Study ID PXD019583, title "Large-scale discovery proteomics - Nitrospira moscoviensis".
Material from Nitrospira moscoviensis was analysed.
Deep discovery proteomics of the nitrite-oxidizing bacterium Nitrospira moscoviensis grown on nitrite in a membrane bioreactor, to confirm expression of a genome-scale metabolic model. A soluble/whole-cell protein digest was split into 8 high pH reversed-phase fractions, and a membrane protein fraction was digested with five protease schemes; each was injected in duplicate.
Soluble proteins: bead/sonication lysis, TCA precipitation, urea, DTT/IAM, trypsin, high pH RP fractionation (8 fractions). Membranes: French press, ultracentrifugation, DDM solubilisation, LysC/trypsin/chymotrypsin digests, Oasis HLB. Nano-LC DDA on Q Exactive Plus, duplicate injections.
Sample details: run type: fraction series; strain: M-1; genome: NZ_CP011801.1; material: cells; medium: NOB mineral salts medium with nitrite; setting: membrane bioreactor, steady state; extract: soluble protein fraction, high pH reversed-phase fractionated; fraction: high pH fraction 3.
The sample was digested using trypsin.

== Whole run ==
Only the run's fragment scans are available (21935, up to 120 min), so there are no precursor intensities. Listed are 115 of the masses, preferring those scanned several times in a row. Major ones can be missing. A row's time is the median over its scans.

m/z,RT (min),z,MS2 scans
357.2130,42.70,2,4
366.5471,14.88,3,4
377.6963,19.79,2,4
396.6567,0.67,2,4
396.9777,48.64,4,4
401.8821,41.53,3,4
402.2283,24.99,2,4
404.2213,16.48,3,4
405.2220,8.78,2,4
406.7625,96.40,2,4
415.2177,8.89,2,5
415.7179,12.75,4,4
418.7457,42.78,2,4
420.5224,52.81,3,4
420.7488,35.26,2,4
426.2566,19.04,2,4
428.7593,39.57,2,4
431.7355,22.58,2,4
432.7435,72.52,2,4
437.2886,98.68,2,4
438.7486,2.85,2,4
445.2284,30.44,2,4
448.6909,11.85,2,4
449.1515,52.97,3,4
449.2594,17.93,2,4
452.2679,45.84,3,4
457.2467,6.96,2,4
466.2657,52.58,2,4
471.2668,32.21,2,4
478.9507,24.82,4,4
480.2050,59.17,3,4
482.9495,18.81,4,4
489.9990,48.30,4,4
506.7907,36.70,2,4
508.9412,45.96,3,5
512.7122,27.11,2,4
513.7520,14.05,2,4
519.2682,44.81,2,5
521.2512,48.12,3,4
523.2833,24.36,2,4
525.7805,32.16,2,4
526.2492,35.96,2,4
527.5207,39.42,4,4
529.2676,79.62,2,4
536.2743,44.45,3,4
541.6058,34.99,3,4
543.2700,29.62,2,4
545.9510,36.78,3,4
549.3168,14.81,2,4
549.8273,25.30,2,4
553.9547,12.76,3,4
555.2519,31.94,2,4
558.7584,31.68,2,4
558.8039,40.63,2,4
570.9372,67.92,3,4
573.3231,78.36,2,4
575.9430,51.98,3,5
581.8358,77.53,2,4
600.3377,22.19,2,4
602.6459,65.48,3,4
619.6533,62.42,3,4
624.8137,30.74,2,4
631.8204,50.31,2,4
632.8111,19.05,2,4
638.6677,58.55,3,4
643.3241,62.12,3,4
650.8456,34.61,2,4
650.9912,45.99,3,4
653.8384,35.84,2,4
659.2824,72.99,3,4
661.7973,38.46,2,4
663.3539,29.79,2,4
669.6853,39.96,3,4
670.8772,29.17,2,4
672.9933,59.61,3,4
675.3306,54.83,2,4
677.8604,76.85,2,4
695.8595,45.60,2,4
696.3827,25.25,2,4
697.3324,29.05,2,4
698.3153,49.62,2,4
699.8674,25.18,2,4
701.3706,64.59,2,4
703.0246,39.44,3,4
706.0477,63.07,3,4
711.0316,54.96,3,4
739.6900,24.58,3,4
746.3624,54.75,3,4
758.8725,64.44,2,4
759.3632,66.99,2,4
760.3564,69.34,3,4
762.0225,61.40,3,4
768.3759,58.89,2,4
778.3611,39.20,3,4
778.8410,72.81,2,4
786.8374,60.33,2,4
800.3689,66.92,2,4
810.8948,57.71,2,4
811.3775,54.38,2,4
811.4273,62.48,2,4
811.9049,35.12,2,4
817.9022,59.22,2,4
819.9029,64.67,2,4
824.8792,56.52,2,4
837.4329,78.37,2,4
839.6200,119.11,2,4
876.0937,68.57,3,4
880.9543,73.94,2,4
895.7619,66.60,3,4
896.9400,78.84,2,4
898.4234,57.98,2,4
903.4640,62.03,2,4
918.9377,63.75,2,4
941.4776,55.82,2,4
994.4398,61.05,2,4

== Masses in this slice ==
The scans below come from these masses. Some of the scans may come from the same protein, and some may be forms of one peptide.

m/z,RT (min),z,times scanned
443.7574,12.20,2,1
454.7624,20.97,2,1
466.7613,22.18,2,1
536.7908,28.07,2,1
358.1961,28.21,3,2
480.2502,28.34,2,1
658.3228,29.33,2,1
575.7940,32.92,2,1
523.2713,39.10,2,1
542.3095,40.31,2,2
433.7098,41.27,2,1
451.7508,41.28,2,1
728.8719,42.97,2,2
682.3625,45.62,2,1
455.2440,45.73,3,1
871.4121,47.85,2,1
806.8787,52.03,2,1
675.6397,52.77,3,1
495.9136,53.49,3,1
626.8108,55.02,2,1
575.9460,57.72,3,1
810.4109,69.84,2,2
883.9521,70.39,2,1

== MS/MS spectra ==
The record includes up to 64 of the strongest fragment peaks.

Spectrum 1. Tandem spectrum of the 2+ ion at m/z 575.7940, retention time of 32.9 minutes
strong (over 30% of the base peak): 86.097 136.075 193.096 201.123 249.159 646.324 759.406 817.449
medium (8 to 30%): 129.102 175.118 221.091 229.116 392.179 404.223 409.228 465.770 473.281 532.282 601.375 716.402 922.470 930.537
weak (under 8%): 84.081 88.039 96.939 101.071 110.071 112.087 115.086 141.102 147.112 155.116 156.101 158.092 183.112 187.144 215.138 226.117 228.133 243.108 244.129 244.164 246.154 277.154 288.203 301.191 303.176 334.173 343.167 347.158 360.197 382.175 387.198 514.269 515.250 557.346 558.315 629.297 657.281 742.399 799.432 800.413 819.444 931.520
ID: DIYINQTGAR
Est. probability: 99%
Source protein: Hemoglobin-like protein HbN (Modular protein) (Modular protein) (NITMOv2_4131, A0A0K2GHS1) (or a close relative)
Explained peaks: 86.097 = L/I immonium | 88.039 = a1 | 101.071 = Q immonium | 112.087 = R-17 immonium | 136.075 = Y immonium | 158.092 = y1-17 | 175.118 = y1 | 201.123 = a2 | 228.133 = internal IN | 229.116 = b2 | 243.108 = internal NQ | 246.154 = y2 | 249.159 = internal IY-28 | 277.154 = internal IY | 303.176 = y3 | 387.198 = y4-17 | 392.179 = b3 | 404.223 = y4 | 514.269 = y5-18 | 515.250 = y5-17 | 532.282 = y5 | 629.297 = y6-17 | 646.324 = y6 | 759.406 = y7 | 922.470 = y8
Another precursor seems to contribute: GYITDKLNAR/2 at m/z 575.81, with 221.091 = b2 | 334.173 = b3 | 360.197 = y3 | 473.281 = y4 | 601.375 = y5 | 716.402 = y6 | 817.449 = y7 | 930.537 = y8

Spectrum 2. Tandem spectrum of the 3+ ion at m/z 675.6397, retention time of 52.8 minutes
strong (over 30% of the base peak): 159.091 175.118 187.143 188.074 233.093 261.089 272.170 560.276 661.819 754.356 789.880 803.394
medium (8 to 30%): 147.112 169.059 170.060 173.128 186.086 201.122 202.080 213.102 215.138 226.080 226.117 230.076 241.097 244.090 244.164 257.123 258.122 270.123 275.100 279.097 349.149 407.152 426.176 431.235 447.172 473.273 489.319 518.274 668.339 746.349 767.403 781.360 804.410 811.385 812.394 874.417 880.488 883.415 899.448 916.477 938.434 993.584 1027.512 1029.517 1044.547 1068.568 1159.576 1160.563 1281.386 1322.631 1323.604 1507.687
ID: MEWAGQYDQLKDEQQR
Est. probability: 99%
Source protein: Putative Heavy metal efflux pump, CzcA family, Acriflavine resistance protein B (NITMOv2_2410, A0A0K2GCY9)
Explained peaks: 159.091 = W immonium | 175.118 = y1 | 186.086 = internal GQ | 233.093 = a2 | 244.090 = internal DQ | 257.123 = internal QQ | 258.122 = internal WA | 261.089 = b2 | 279.097 = internal YD | 349.149 = internal GQY | 407.152 = internal QYD | 431.235 = y3 | 447.172 = b3 | 560.276 = y4 | 661.819 = y10^2 | 754.356 = y12^2 | 781.360 = y13-17^2 | 789.880 = y13^2 | 803.394 = y6 | 874.417 = y14-17^2 | 899.448 = y7-17 | 916.477 = y7 | 938.434 = y15-18^2 | 1027.512 = y8-17 | 1044.547 = y8 | 1159.576 = y9 | 1322.631 = y10 | 1507.687 = y12

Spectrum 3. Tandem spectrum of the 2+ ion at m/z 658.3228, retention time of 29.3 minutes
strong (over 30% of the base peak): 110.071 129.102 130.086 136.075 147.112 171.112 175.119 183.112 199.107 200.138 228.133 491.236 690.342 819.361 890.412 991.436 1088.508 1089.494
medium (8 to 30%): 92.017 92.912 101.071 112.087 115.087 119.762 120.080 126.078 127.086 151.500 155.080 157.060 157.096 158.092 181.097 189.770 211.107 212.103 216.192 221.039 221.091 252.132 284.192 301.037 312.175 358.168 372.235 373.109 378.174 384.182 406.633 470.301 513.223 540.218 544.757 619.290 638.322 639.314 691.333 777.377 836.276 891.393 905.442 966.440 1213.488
ID: INPTAEAQGGAMR
Est. probability: 99%
Source protein: Diaminopimelate decarboxylase (NITMOv2_3385, A0A0K2GGN1)
Explained peaks: 101.071 = Q immonium | 112.087 = R-17 immonium | 158.092 = y1-17 | 175.119 = y1 | 200.138 = a2 | 211.107 = b2-17 | 228.133 = b2 | 491.236 = y5 | 544.757 = y11^2 | 619.290 = y6 | 690.342 = y7 | 819.361 = y8 | 890.412 = y9 | 1088.508 = y11

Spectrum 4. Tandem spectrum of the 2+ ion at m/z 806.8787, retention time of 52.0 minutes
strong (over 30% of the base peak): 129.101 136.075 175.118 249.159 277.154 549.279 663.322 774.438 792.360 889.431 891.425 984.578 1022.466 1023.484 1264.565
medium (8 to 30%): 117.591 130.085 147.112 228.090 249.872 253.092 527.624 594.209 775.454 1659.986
ID: LYANQMVENPYNR via the M+1 peak
Est. probability: 99%
Source protein: Uncharacterized protein (NITMOv2_2515, A0A0K2GDB2)
Explained peaks: 136.075 = Y immonium | 175.118 = y1 | 249.159 = a2 | 277.154 = b2 | 549.279 = y4 | 663.322 = y5 | 792.360 = y6 | 891.425 = y7 | 1022.466 = y8 | 1264.565 = y10

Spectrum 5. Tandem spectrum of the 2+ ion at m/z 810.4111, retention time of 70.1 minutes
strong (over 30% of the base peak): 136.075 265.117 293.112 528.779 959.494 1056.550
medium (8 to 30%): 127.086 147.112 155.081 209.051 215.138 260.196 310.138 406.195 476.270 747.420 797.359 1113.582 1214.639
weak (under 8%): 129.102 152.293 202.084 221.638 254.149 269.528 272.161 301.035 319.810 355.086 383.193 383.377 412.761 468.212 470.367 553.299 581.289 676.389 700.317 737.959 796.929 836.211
ID: YELTGPPDASLTDLK
Est. probability: 99%
Source protein: Putative Heavy metal efflux pump, CzcA family, Acriflavine resistance protein B (NITMOv2_2410, A0A0K2GCY9)
Explained peaks: 127.086 = internal GP-28 | 129.102 = y1-18 | 136.075 = Y immonium | 147.112 = y1 | 155.081 = internal GP | 215.138 = internal LT | 254.149 = internal LTG-18 | 260.196 = y2 | 265.117 = a2 | 272.161 = internal LTG | 293.112 = b2 | 310.138 = internal PPD | 406.195 = b3 | 476.270 = y4 | 528.779 = y10^2 | 581.289 = internal PPDASL | 676.389 = y6 | 747.420 = y7 | 959.494 = y9 | 1056.550 = y10 | 1113.582 = y11

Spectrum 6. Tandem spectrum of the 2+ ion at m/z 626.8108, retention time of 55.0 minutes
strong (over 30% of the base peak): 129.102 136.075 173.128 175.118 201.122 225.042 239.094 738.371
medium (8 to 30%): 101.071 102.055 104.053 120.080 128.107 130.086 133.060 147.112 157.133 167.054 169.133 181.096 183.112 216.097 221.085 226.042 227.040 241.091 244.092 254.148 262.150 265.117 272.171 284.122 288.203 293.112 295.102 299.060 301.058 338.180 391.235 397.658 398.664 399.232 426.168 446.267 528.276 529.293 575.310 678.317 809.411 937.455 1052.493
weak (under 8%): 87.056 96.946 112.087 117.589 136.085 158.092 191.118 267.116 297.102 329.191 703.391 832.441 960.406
ID: SLDQAYEALSR
Est. probability: 99%
Source protein: DUF155 domain-containing protein (NITMOv2_4718, A0A0K2GKD1)
Explained peaks: 101.071 = Q immonium | 102.055 = E immonium | 112.087 = R-17 immonium | 136.075 = Y immonium | 158.092 = y1-17 | 173.128 = a2 | 175.118 = y1 | 183.112 = b2-18 | 201.122 = b2 | 262.150 = y2 | 446.267 = y4 | 575.310 = y5 | 738.371 = y6 | 809.411 = y7 | 1052.493 = y9

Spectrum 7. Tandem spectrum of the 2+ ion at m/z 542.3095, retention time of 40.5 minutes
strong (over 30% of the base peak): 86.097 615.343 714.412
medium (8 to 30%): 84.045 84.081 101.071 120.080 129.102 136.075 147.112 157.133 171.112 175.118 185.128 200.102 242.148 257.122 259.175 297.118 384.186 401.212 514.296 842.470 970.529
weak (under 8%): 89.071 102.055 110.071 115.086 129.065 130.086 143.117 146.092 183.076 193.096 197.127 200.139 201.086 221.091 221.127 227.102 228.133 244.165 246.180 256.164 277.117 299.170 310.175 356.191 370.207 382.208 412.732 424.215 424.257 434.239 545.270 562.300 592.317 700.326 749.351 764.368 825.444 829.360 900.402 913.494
ID: LGAQVTLPER
Est. probability: 99%
Source protein: Putative Heavy metal efflux pump, CzcA family, Acriflavine resistance protein B (NITMOv2_2410, A0A0K2GCY9)
Explained peaks: 84.045 = E-18 immonium | 86.097 = L/I immonium | 101.071 = Q immonium | 102.055 = E immonium | 129.065 = internal GA | 143.117 = a2 | 171.112 = b2 | 175.118 = y1 | 200.102 = internal AQ | 200.139 = internal QV-28 | 227.102 = internal PE | 228.133 = internal QV | 242.148 = b3 | 257.122 = internal GAQ | 299.170 = y5-18^2 | 356.191 = internal GAQV | 370.207 = b4 | 384.186 = y3-17 | 401.212 = y3 | 412.732 = y7-18^2 | 514.296 = y4 | 615.343 = y5 | 714.412 = y6 | 825.444 = y7-17 | 842.470 = y7 | 970.529 = y9
Another precursor seems to contribute: LAAEFENYK/2 at m/z 542.77, with 147.112 = y1 | 185.128 = b2 | 256.164 = b3 | 310.175 = y2 | 424.215 = y3 | 700.326 = y5 | 900.402 = y7

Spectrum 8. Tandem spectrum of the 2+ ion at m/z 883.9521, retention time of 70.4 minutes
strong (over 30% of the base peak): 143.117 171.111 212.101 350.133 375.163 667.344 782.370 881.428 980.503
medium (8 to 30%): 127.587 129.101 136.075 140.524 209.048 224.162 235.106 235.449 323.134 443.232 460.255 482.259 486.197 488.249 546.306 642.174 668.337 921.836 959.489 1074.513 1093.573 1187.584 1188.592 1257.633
ID: GLEPNYIVVDGQTFSK
Est. probability: 90%
Source protein: Uncharacterized protein (NITMOv2_3612, A0A0K2GGP3)
Explained peaks: 129.101 = y1-18 | 136.075 = Y immonium | 143.117 = a2 | 171.111 = b2 | 375.163 = internal PNY | 482.259 = y4 | 488.249 = internal PNYI | 667.344 = y6 | 782.370 = y7 | 881.428 = y8 | 980.503 = y9 | 1093.573 = y10

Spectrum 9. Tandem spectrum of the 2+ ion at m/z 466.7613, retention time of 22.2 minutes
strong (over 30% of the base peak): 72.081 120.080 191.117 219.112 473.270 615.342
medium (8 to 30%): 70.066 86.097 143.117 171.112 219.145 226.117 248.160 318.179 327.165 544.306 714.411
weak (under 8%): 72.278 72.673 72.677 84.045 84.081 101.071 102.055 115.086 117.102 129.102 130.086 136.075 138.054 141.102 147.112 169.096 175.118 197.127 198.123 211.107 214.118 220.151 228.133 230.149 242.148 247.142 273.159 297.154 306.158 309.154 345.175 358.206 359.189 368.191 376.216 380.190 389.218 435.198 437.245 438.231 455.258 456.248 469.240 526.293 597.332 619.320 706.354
ID: AFVAAPQTK
Est. probability: 99%
Source protein: Dienelactone hydrolase-like enzyme (NITMOv2_1414, A0A0K2GA41)
Explained peaks: 70.066 = P immonium | 72.081 = V immonium | 84.045 = Q-17 immonium | 84.081 = K-17 immonium | 101.071 = Q immonium | 120.080 = F immonium | 129.102 = y1-18 | 130.086 = y1-17 | 141.102 = internal AP-28 | 143.117 = internal VA-28 | 147.112 = y1 | 169.096 = internal AP | 171.112 = internal VA | 191.117 = a2 | 198.123 = internal PQ-28 | 219.112 = b2 | 226.117 = internal PQ | 228.133 = y4-18^2 | 230.149 = y2-18 | 242.148 = internal VAA | 247.142 = internal FV | 248.160 = y2 | 297.154 = internal APQ | 309.154 = internal PQT-18 | 318.179 = b3 | 327.165 = internal PQT | 358.206 = y3-18 | 359.189 = y3-17 | 368.191 = internal AAPQ | 376.216 = y3 | 389.218 = b4 | 455.258 = y4-18 | 473.270 = y4 | 526.293 = y5-18 | 544.306 = y5 | 597.332 = y6-18 | 615.342 = y6 | 714.411 = y7

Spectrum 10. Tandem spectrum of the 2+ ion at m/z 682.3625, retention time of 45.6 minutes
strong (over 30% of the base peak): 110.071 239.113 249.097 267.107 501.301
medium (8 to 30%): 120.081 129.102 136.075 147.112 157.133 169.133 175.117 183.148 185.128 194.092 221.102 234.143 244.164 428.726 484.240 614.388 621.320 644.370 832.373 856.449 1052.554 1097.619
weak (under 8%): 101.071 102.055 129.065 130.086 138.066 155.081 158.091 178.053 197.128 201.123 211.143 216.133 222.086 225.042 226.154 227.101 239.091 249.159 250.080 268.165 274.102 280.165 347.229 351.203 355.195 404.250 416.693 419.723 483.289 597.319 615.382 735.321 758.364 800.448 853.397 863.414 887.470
ID: HEPISADLPGLSK
Est. probability: 99%
Source protein: Plasmid stabilization system (NITMOv2_2318, A0A0K2GCQ8)
Explained peaks: 102.055 = E immonium | 110.071 = H immonium | 129.102 = y1-18 | 130.086 = y1-17 | 147.112 = y1 | 155.081 = internal PG | 183.148 = internal PI-28 | 201.123 = internal IS | 211.143 = internal PI | 216.133 = y2-18 | 227.101 = internal EP | 234.143 = y2 | 239.113 = a2 | 249.097 = b2-18 | 267.107 = b2 | 268.165 = internal LPG | 274.102 = internal SAD | 347.229 = y3 | 355.195 = internal PGLS | 404.250 = y4 | 483.289 = y5-18 | 484.240 = internal PISAD | 501.301 = y5 | 597.319 = internal PISADL | 614.388 = y6 | 800.448 = y8 | 863.414 = b8 | 887.470 = y9 | 1097.619 = y11

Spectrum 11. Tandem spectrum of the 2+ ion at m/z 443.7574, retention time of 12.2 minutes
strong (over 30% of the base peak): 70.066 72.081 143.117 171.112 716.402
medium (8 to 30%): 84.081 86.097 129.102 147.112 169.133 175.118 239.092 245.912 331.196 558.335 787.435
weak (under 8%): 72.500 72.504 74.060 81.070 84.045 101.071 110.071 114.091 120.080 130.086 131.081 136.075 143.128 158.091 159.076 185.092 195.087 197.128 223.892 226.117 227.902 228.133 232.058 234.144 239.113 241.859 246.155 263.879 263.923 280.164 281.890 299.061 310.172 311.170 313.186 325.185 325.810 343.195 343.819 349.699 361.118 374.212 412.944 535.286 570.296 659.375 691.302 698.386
ID: VAGTLAQAR
Est. probability: 99%
Source protein: Type II secretion system protein GspN (NITMOv2_2112, A0A0K2GCE7)
Explained peaks: 72.081 = V immonium | 74.060 = T immonium | 84.045 = Q-17 immonium | 86.097 = L/I immonium | 101.071 = Q immonium | 131.081 = internal GT-28 | 143.117 = a2 | 158.091 = y1-17 | 159.076 = internal GT | 171.112 = b2 | 175.118 = y1 | 228.133 = b3 | 246.155 = y2 | 311.170 = b4-18 | 313.186 = internal LAQ | 343.195 = internal AGTL | 349.699 = y7-18^2 | 374.212 = y3 | 558.335 = y5 | 659.375 = y6 | 698.386 = y7-18 | 716.402 = y7 | 787.435 = y8

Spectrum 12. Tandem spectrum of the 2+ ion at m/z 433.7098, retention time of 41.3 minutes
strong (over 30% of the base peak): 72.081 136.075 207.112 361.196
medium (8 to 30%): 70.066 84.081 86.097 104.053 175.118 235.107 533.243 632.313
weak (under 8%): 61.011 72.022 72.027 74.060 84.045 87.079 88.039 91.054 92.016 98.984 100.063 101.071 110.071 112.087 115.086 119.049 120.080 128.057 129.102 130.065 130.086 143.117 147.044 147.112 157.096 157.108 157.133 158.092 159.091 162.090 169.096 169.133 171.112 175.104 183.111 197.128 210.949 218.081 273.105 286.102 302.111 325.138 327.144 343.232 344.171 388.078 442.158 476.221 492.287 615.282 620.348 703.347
ID: YAVGDWR
Est. probability: 99%
Source protein: Plasmid stabilization system (NITMOv2_2318, A0A0K2GCQ8)
Explained peaks: 72.081 = V immonium | 88.039 = D immonium | 112.087 = R-17 immonium | 129.102 = internal VG-28 | 136.075 = Y immonium | 143.117 = internal AV-28 | 157.096 = internal VG | 157.108 = y1-18 | 158.092 = y1-17 | 159.091 = W immonium | 171.112 = internal AV | 175.118 = y1 | 207.112 = a2 | 235.107 = b2 | 302.111 = internal DW | 344.171 = y2-17 | 361.196 = y2 | 476.221 = y3 | 533.243 = y4 | 615.282 = y5-17 | 632.313 = y5 | 703.347 = y6

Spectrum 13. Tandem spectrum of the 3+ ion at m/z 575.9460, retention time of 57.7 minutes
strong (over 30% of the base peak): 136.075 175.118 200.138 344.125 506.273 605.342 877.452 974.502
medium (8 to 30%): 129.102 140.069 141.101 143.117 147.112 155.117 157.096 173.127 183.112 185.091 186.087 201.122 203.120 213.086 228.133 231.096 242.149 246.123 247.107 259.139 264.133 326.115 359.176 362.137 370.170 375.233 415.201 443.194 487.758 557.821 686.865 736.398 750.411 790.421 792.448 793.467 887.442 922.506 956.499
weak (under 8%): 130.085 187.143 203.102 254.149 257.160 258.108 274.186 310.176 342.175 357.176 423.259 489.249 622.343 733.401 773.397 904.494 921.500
ID: ETMVQYPSGQVMTVR
Est. probability: 99%
Source protein: Dienelactone hydrolase-like enzyme (NITMOv2_1414, A0A0K2GA41)
Explained peaks: 136.075 = Y immonium | 157.096 = internal PS-28 | 173.127 = internal TV-28 | 175.118 = y1 | 183.112 = internal TV-18 | 185.091 = internal PS | 186.087 = internal GQ | 200.138 = internal VQ-28 | 201.122 = internal TV | 203.102 = a2 | 213.086 = b2-18 | 228.133 = internal VQ | 231.096 = b2 | 257.160 = y2-17 | 274.186 = y2 | 344.125 = b3-18 | 359.176 = internal MVQ | 362.137 = b3 | 370.170 = internal PSGQ | 375.233 = y3 | 443.194 = b4-18 | 487.758 = y9^2 | 489.249 = y4-17 | 506.273 = y4 | 605.342 = y5 | 733.401 = y6 | 773.397 = y7-17 | 790.421 = y7 | 877.452 = y8 | 956.499 = y9-18 | 974.502 = y9

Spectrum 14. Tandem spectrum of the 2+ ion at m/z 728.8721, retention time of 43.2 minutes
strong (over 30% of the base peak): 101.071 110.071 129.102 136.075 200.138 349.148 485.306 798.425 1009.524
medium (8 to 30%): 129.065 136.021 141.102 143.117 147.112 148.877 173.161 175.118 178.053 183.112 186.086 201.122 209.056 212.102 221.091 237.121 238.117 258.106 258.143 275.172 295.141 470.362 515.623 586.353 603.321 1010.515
ID: YGQVPNPDTPLQK
Est. probability: 99%
Source protein: Dienelactone hydrolase-like enzyme (NITMOv2_1414, A0A0K2GA41)
Explained peaks: 101.071 = Q immonium | 129.102 = y1-18 | 136.075 = Y immonium | 147.112 = y1 | 186.086 = internal GQ | 212.102 = internal PN | 221.091 = b2 | 258.143 = y2-17 | 275.172 = y2 | 349.148 = b3 | 485.306 = y4 | 586.353 = y5 | 798.425 = y7 | 1009.524 = y9

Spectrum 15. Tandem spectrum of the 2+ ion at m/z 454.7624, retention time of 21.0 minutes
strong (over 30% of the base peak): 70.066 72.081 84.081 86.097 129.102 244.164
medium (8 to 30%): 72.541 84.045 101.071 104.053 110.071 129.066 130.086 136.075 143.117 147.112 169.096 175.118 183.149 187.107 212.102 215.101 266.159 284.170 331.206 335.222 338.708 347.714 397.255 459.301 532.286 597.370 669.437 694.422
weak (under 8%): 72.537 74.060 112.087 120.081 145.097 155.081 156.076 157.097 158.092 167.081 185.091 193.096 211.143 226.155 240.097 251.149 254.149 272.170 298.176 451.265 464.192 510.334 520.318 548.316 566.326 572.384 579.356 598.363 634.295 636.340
ID: VDPSLLHK
Est. probability: 99%
Source protein: Acetylglutamate kinase (argB, A0A0K2G6U8)
Explained peaks: 70.066 = P immonium | 72.081 = V immonium | 84.081 = K-17 immonium | 86.097 = L/I immonium | 110.071 = H immonium | 129.102 = y1-18 | 130.086 = y1-17 | 147.112 = y1 | 157.097 = internal PS-28 | 167.081 = internal PS-18 | 185.091 = internal PS | 187.107 = a2 | 215.101 = b2 | 251.149 = internal LH | 266.159 = y2-18 | 284.170 = y2 | 298.176 = internal PSL | 338.708 = y6-18^2 | 347.714 = y6^2 | 397.255 = y3 | 451.265 = internal SLLH | 510.334 = y4 | 548.316 = internal PSLLH | 579.356 = y5-18 | 597.370 = y5 | 694.422 = y6

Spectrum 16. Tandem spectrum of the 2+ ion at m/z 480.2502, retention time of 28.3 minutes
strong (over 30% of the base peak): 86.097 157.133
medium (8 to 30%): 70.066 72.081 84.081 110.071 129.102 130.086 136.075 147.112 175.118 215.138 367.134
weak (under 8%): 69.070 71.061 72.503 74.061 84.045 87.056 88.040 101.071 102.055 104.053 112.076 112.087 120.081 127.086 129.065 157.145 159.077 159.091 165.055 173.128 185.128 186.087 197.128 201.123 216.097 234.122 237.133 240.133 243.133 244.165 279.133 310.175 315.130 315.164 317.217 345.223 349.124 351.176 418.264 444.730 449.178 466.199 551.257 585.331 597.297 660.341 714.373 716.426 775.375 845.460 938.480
ID: ALDNHVYK
Est. probability: 85%
Source protein: Uncharacterized protein (NITMOv2_3612, A0A0K2GGP3)
Explained peaks: 72.081 = V immonium | 84.081 = K-17 immonium | 86.097 = L/I immonium | 87.056 = N immonium | 88.040 = D immonium | 110.071 = H immonium | 129.102 = y1-18 | 130.086 = y1-17 | 136.075 = Y immonium | 147.112 = y1 | 157.133 = a2 | 185.128 = b2 | 237.133 = internal HV | 310.175 = y2 | 351.176 = internal NHV | 367.134 = internal DNH | 444.730 = y7^2 | 466.199 = internal DNHV | 551.257 = b5 | 660.341 = y5 | 775.375 = y6

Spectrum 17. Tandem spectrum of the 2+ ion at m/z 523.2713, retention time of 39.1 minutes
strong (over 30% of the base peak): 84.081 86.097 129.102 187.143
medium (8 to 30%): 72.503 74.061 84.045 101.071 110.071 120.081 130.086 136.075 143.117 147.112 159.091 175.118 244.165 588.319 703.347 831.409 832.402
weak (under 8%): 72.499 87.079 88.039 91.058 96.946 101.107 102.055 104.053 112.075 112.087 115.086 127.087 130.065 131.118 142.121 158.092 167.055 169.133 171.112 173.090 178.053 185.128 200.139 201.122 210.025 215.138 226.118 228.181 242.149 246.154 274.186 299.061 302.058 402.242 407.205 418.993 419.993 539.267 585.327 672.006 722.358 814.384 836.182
ID: TIQDWQVR
Est. probability: 99%
Source protein: Putative Heavy metal efflux pump, CzcA family, Acriflavine resistance protein B (NITMOv2_2410, A0A0K2GCY9)
Explained peaks: 74.061 = a1 | 84.045 = Q-17 immonium | 86.097 = L/I immonium | 88.039 = D immonium | 101.071 = Q immonium | 112.087 = R-17 immonium | 158.092 = y1-17 | 159.091 = W immonium | 175.118 = y1 | 187.143 = a2 | 215.138 = b2 | 242.149 = internal IQ | 274.186 = y2 | 402.242 = y3 | 407.205 = y6-18^2 | 588.319 = y4 | 703.347 = y5 | 814.384 = y6-17 | 831.409 = y6

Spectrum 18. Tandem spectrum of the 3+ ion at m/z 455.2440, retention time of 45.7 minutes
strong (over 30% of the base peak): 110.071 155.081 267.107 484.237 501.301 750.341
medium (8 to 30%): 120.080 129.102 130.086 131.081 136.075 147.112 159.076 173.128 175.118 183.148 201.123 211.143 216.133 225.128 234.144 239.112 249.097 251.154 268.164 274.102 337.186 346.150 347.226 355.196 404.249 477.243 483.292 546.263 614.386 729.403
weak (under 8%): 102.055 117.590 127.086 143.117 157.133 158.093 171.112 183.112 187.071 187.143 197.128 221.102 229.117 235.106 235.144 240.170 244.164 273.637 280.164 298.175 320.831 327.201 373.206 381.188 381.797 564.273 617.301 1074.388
Same neutral mass as scan 10, at another charge and at about the same time. The peaks in common include that scan's b2, y1, y2, y3, y4, y5 and y6.
ID: HEPISADLPGLSK
Est. probability: 99%
Source protein: Plasmid stabilization system (NITMOv2_2318, A0A0K2GCQ8)
Explained peaks: 102.055 = E immonium | 110.071 = H immonium | 127.086 = internal PG-28 | 129.102 = y1-18 | 130.086 = y1-17 | 131.081 = internal SA-28 | 143.117 = internal GL-28 | 147.112 = y1 | 155.081 = internal PG | 159.076 = internal SA | 171.112 = internal GL | 173.128 = internal IS-28 | 183.112 = internal IS-18 | 183.148 = internal PI-28 | 187.071 = internal AD | 201.123 = internal IS | 211.143 = internal PI | 216.133 = y2-18 | 229.117 = internal DL | 234.144 = y2 | 239.112 = a2 | 249.097 = b2-18 | 251.154 = y5^2 | 267.107 = b2 | 268.164 = internal LPG | 273.637 = b5-18^2 | 274.102 = internal SAD | 280.164 = internal PIS-18 | 298.175 = internal PIS | 346.150 = b3-18 | 347.226 = y3 | 355.196 = internal PGLS | 404.249 = y4 | 477.243 = b4 | 483.292 = y5-18 | 484.237 = internal PISAD | 501.301 = y5 | 546.263 = b5-18 | 564.273 = b5 | 614.386 = y6 | 617.301 = b6-18 | 729.403 = y7 | 750.341 = b7

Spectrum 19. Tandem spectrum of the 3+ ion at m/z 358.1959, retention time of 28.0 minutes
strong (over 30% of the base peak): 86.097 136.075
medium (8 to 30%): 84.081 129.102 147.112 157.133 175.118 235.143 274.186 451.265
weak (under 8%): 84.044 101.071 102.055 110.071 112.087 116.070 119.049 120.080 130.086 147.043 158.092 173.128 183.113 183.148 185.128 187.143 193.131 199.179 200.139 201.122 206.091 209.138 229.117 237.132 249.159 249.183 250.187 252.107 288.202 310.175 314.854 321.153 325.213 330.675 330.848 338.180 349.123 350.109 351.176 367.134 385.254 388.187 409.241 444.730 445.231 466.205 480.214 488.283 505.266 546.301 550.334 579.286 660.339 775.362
Against scan 16, this peptide measures about 113.08 Da heavier. The peaks in common include that scan's y1, y2, y5, y6 and y7^2.
ID: LALDNHVYK
Est. probability: 99%
Source protein: Uncharacterized protein (NITMOv2_3612, A0A0K2GGP3)
Explained peaks: 84.081 = K-17 immonium | 86.097 = L/I immonium | 110.071 = H immonium | 129.102 = y1-18 | 130.086 = y1-17 | 136.075 = Y immonium | 147.112 = y1 | 157.133 = a2 | 185.128 = b2 | 201.122 = internal LD-28 | 209.138 = internal HV-28 | 229.117 = internal LD | 237.132 = internal HV | 252.107 = internal NH | 310.175 = y2 | 330.675 = y5^2 | 351.176 = internal NHV | 367.134 = internal DNH | 388.187 = y6^2 | 409.241 = y3 | 444.730 = y7^2 | 445.231 = y7^2 M+1 | 466.205 = internal DNHV | 480.214 = internal LDNH | 546.301 = y4 | 660.339 = y5 | 775.362 = y6

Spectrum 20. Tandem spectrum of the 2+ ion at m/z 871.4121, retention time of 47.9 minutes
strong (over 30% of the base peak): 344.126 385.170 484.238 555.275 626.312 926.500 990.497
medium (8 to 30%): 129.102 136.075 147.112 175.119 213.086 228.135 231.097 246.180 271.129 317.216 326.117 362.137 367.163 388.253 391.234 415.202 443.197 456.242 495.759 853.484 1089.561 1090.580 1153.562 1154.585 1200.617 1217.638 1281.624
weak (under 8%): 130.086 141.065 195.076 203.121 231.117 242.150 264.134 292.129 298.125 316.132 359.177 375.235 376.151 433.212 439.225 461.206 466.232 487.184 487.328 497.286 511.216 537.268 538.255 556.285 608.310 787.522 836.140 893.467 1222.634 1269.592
Compared with scan 13, this peptide measures about 15.99 Da heavier. The peaks in common include scan 13's b2, b3, y1 and y3. Moved by the same mass, divided by the ion's charge: that scan's y9 to 990.497, y9^2 to 495.759.
ID: ETMVQYPSGQVM(ox)TVR
Est. probability: 99%
Source protein: Dienelactone hydrolase-like enzyme (NITMOv2_1414, A0A0K2GA41)
Explained peaks: 136.075 = Y immonium | 175.119 = y1 | 213.086 = b2-18 | 231.097 = b2 | 344.126 = b3-18 | 359.177 = internal MVQ | 362.137 = b3 | 375.235 = y3 | 433.212 = a4 | 443.197 = b4-18 | 461.206 = b4 | 495.759 = y9^2 | 926.500 = y9-64 | 990.497 = y9 | 1089.561 = y10-64 | 1153.562 = y10 | 1281.624 = y11

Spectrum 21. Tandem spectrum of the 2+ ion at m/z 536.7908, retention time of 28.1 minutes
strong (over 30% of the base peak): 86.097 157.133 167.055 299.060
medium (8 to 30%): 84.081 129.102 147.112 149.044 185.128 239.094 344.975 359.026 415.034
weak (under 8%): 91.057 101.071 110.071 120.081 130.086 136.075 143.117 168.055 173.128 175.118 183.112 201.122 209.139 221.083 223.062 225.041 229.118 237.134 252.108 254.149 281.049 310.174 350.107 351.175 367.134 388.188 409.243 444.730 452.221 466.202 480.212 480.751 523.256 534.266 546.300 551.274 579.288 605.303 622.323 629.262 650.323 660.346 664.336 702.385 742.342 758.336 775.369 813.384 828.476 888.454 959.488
The same neutral mass as scan 19, in a different charge state and at about the same time. Shared peaks include that scan's y1, y2, y3, y4, y5, y6, y6^2 and y7^2.
ID: LALDNHVYK
Est. probability: 99%
Source protein: Uncharacterized protein (NITMOv2_3612, A0A0K2GGP3)
Explained peaks: 84.081 = K-17 immonium | 86.097 = L/I immonium | 110.071 = H immonium | 129.102 = y1-18 | 130.086 = y1-17 | 136.075 = Y immonium | 147.112 = y1 | 157.133 = a2 | 185.128 = b2 | 201.122 = internal LD-28 | 209.139 = internal HV-28 | 229.118 = internal LD | 237.134 = internal HV | 252.108 = internal NH | 310.174 = y2 | 351.175 = internal NHV | 367.134 = internal DNH | 388.188 = y6^2 | 409.243 = y3 | 444.730 = y7^2 | 466.202 = internal DNHV | 546.300 = y4 | 660.346 = y5 | 664.336 = b6 | 758.336 = y6-17 | 775.369 = y6 | 888.454 = y7 | 959.488 = y8

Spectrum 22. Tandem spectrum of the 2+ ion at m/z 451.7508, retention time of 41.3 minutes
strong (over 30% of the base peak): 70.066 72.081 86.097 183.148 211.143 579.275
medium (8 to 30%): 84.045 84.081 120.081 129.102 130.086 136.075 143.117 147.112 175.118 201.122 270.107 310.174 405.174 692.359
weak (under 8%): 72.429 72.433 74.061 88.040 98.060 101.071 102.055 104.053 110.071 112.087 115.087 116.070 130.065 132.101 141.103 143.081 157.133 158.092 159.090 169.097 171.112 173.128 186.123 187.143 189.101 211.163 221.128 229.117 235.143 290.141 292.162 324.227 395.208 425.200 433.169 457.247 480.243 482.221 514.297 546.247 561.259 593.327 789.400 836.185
ID: LPLPGDYK
Est. probability: 99%
Source protein: Hemoglobin-like protein HbN (Modular protein) (Modular protein) (NITMOv2_4131, A0A0K2GHS1) (or a close relative)
Explained peaks: 70.066 = P immonium | 84.081 = K-17 immonium | 86.097 = L/I immonium | 88.040 = D immonium | 129.102 = y1-18 | 130.086 = y1-17 | 136.075 = Y immonium | 147.112 = y1 | 183.148 = a2 | 211.143 = b2 | 270.107 = internal PGD | 290.141 = y5^2 | 292.162 = y2-18 | 310.174 = y2 | 324.227 = b3 | 395.208 = y7^2 | 425.200 = y3 | 433.169 = internal PGDY | 480.243 = internal PLPGD | 482.221 = y4 | 561.259 = y5-18 | 579.275 = y5 | 593.327 = b6 | 692.359 = y6

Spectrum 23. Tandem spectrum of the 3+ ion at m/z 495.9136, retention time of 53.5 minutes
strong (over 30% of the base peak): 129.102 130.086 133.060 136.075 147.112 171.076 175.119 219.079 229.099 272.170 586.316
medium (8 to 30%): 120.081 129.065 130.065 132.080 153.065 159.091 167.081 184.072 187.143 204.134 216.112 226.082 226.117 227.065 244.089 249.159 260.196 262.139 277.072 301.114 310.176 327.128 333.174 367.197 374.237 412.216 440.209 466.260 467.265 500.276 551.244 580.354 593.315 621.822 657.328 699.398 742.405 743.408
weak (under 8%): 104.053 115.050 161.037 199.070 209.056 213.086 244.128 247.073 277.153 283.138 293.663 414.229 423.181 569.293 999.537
ID: DQGWGDKLPDNLK
Est. probability: 99%
Source protein: Hemoglobin-like protein HbN (Modular protein) (Modular protein) (NITMOv2_4131, A0A0K2GHS1) (or a close relative)
Explained peaks: 129.102 = y1-18 | 130.086 = y1-17 | 147.112 = y1 | 159.091 = W immonium | 226.082 = b2-18 | 227.065 = b2-17 | 244.089 = b2 | 260.196 = y2 | 293.663 = y5^2 | 301.114 = b3 | 327.128 = internal PDN | 374.237 = y3 | 440.209 = internal LPDN | 500.276 = y9^2 | 569.293 = y5-17 | 586.316 = y5 | 593.315 = y10^2 | 621.822 = y11^2 | 699.398 = y6 | 999.537 = y9

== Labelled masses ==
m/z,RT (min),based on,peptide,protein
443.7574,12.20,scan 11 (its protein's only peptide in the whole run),VAGTLAQAR,Type II secretion system protein GspN (A0A0K2GCE7) (rests on one peptide)
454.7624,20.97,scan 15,VDPSLLHK,argB
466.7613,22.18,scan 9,AFVAAPQTK,Dienelactone hydrolase-like enzyme (A0A0K2GA41)
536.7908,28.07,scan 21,LALDNHVYK,Uncharacterized protein (A0A0K2GGP3)
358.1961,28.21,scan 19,LALDNHVYK,Uncharacterized protein (A0A0K2GGP3)
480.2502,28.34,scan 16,ALDNHVYK,Uncharacterized protein (A0A0K2GGP3)
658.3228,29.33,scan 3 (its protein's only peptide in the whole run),INPTAEAQGGAMR,Diaminopimelate decarboxylase (A0A0K2GGN1) (rests on one peptide)
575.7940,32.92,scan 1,DIYINQTGAR,Hemoglobin-like protein HbN (Modular protein) (Modular protein) (A0A0K2GHS1) (or a close relative)
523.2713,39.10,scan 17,TIQDWQVR,"Putative Heavy metal efflux pump, CzcA family, Acriflavine resistance protein B (A0A0K2GCY9)"
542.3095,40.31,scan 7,LGAQVTLPER,"Putative Heavy metal efflux pump, CzcA family, Acriflavine resistance protein B (A0A0K2GCY9)"
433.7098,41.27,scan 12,YAVGDWR,Plasmid stabilization system (A0A0K2GCQ8)
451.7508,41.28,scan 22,LPLPGDYK,Hemoglobin-like protein HbN (Modular protein) (Modular protein) (A0A0K2GHS1) (or a close relative)
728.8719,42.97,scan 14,YGQVPNPDTPLQK,Dienelactone hydrolase-like enzyme (A0A0K2GA41)
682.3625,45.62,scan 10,HEPISADLPGLSK,Plasmid stabilization system (A0A0K2GCQ8)
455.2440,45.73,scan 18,HEPISADLPGLSK,Plasmid stabilization system (A0A0K2GCQ8)
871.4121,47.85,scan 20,ETMVQYPSGQVM(ox)TVR,Dienelactone hydrolase-like enzyme (A0A0K2GA41)
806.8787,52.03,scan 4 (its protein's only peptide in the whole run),LYANQMVENPYNR via the M+1 peak,Uncharacterized protein (A0A0K2GDB2) (rests on one peptide)
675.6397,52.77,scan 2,MEWAGQYDQLKDEQQR,"Putative Heavy metal efflux pump, CzcA family, Acriflavine resistance protein B (A0A0K2GCY9)"
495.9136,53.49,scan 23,DQGWGDKLPDNLK,Hemoglobin-like protein HbN (Modular protein) (Modular protein) (A0A0K2GHS1) (or a close relative)
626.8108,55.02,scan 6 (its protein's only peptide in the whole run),SLDQAYEALSR,DUF155 domain-containing protein (A0A0K2GKD1) (rests on one peptide)
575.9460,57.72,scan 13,ETMVQYPSGQVMTVR,Dienelactone hydrolase-like enzyme (A0A0K2GA41)
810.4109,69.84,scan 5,YELTGPPDASLTDLK,"Putative Heavy metal efflux pump, CzcA family, Acriflavine resistance protein B (A0A0K2GCY9)"
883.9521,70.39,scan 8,GLEPNYIVVDGQTFSK,Uncharacterized protein (A0A0K2GGP3)

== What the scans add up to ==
- Scans 1, 22 and 23: 3 peptides of Hemoglobin-like protein HbN (Modular protein) (Modular protein) (NITMOv2_4131, A0A0K2GHS1). These scans cover residues 161-168, 187-196 and 245-257 of its 306 residues.
- Scans 2, 5, 7 and 17: 4 peptides of Putative Heavy metal efflux pump, CzcA family, Acriflavine resistance protein B (NITMOv2_2410, A0A0K2GCY9). These scans cover residues 139-161, 831-840 and 843-858 of its 1025 residues.
- Scans 8, 16, 19 and 21: 3 peptides of Uncharacterized protein (NITMOv2_3612, A0A0K2GGP3). These scans cover residues 2-17 and 20-28 of its 84 residues.
- Scans 9, 13, 14 and 20: 3 peptides of Dienelactone hydrolase-like enzyme (NITMOv2_1414, A0A0K2GA41). These scans cover residues 7-30 and 146-158 of its 235 residues.
- Scans 10, 12 and 18: 2 peptides of Plasmid stabilization system (NITMOv2_2318, A0A0K2GCQ8). These scans cover residues 43-62 of its 86 residues.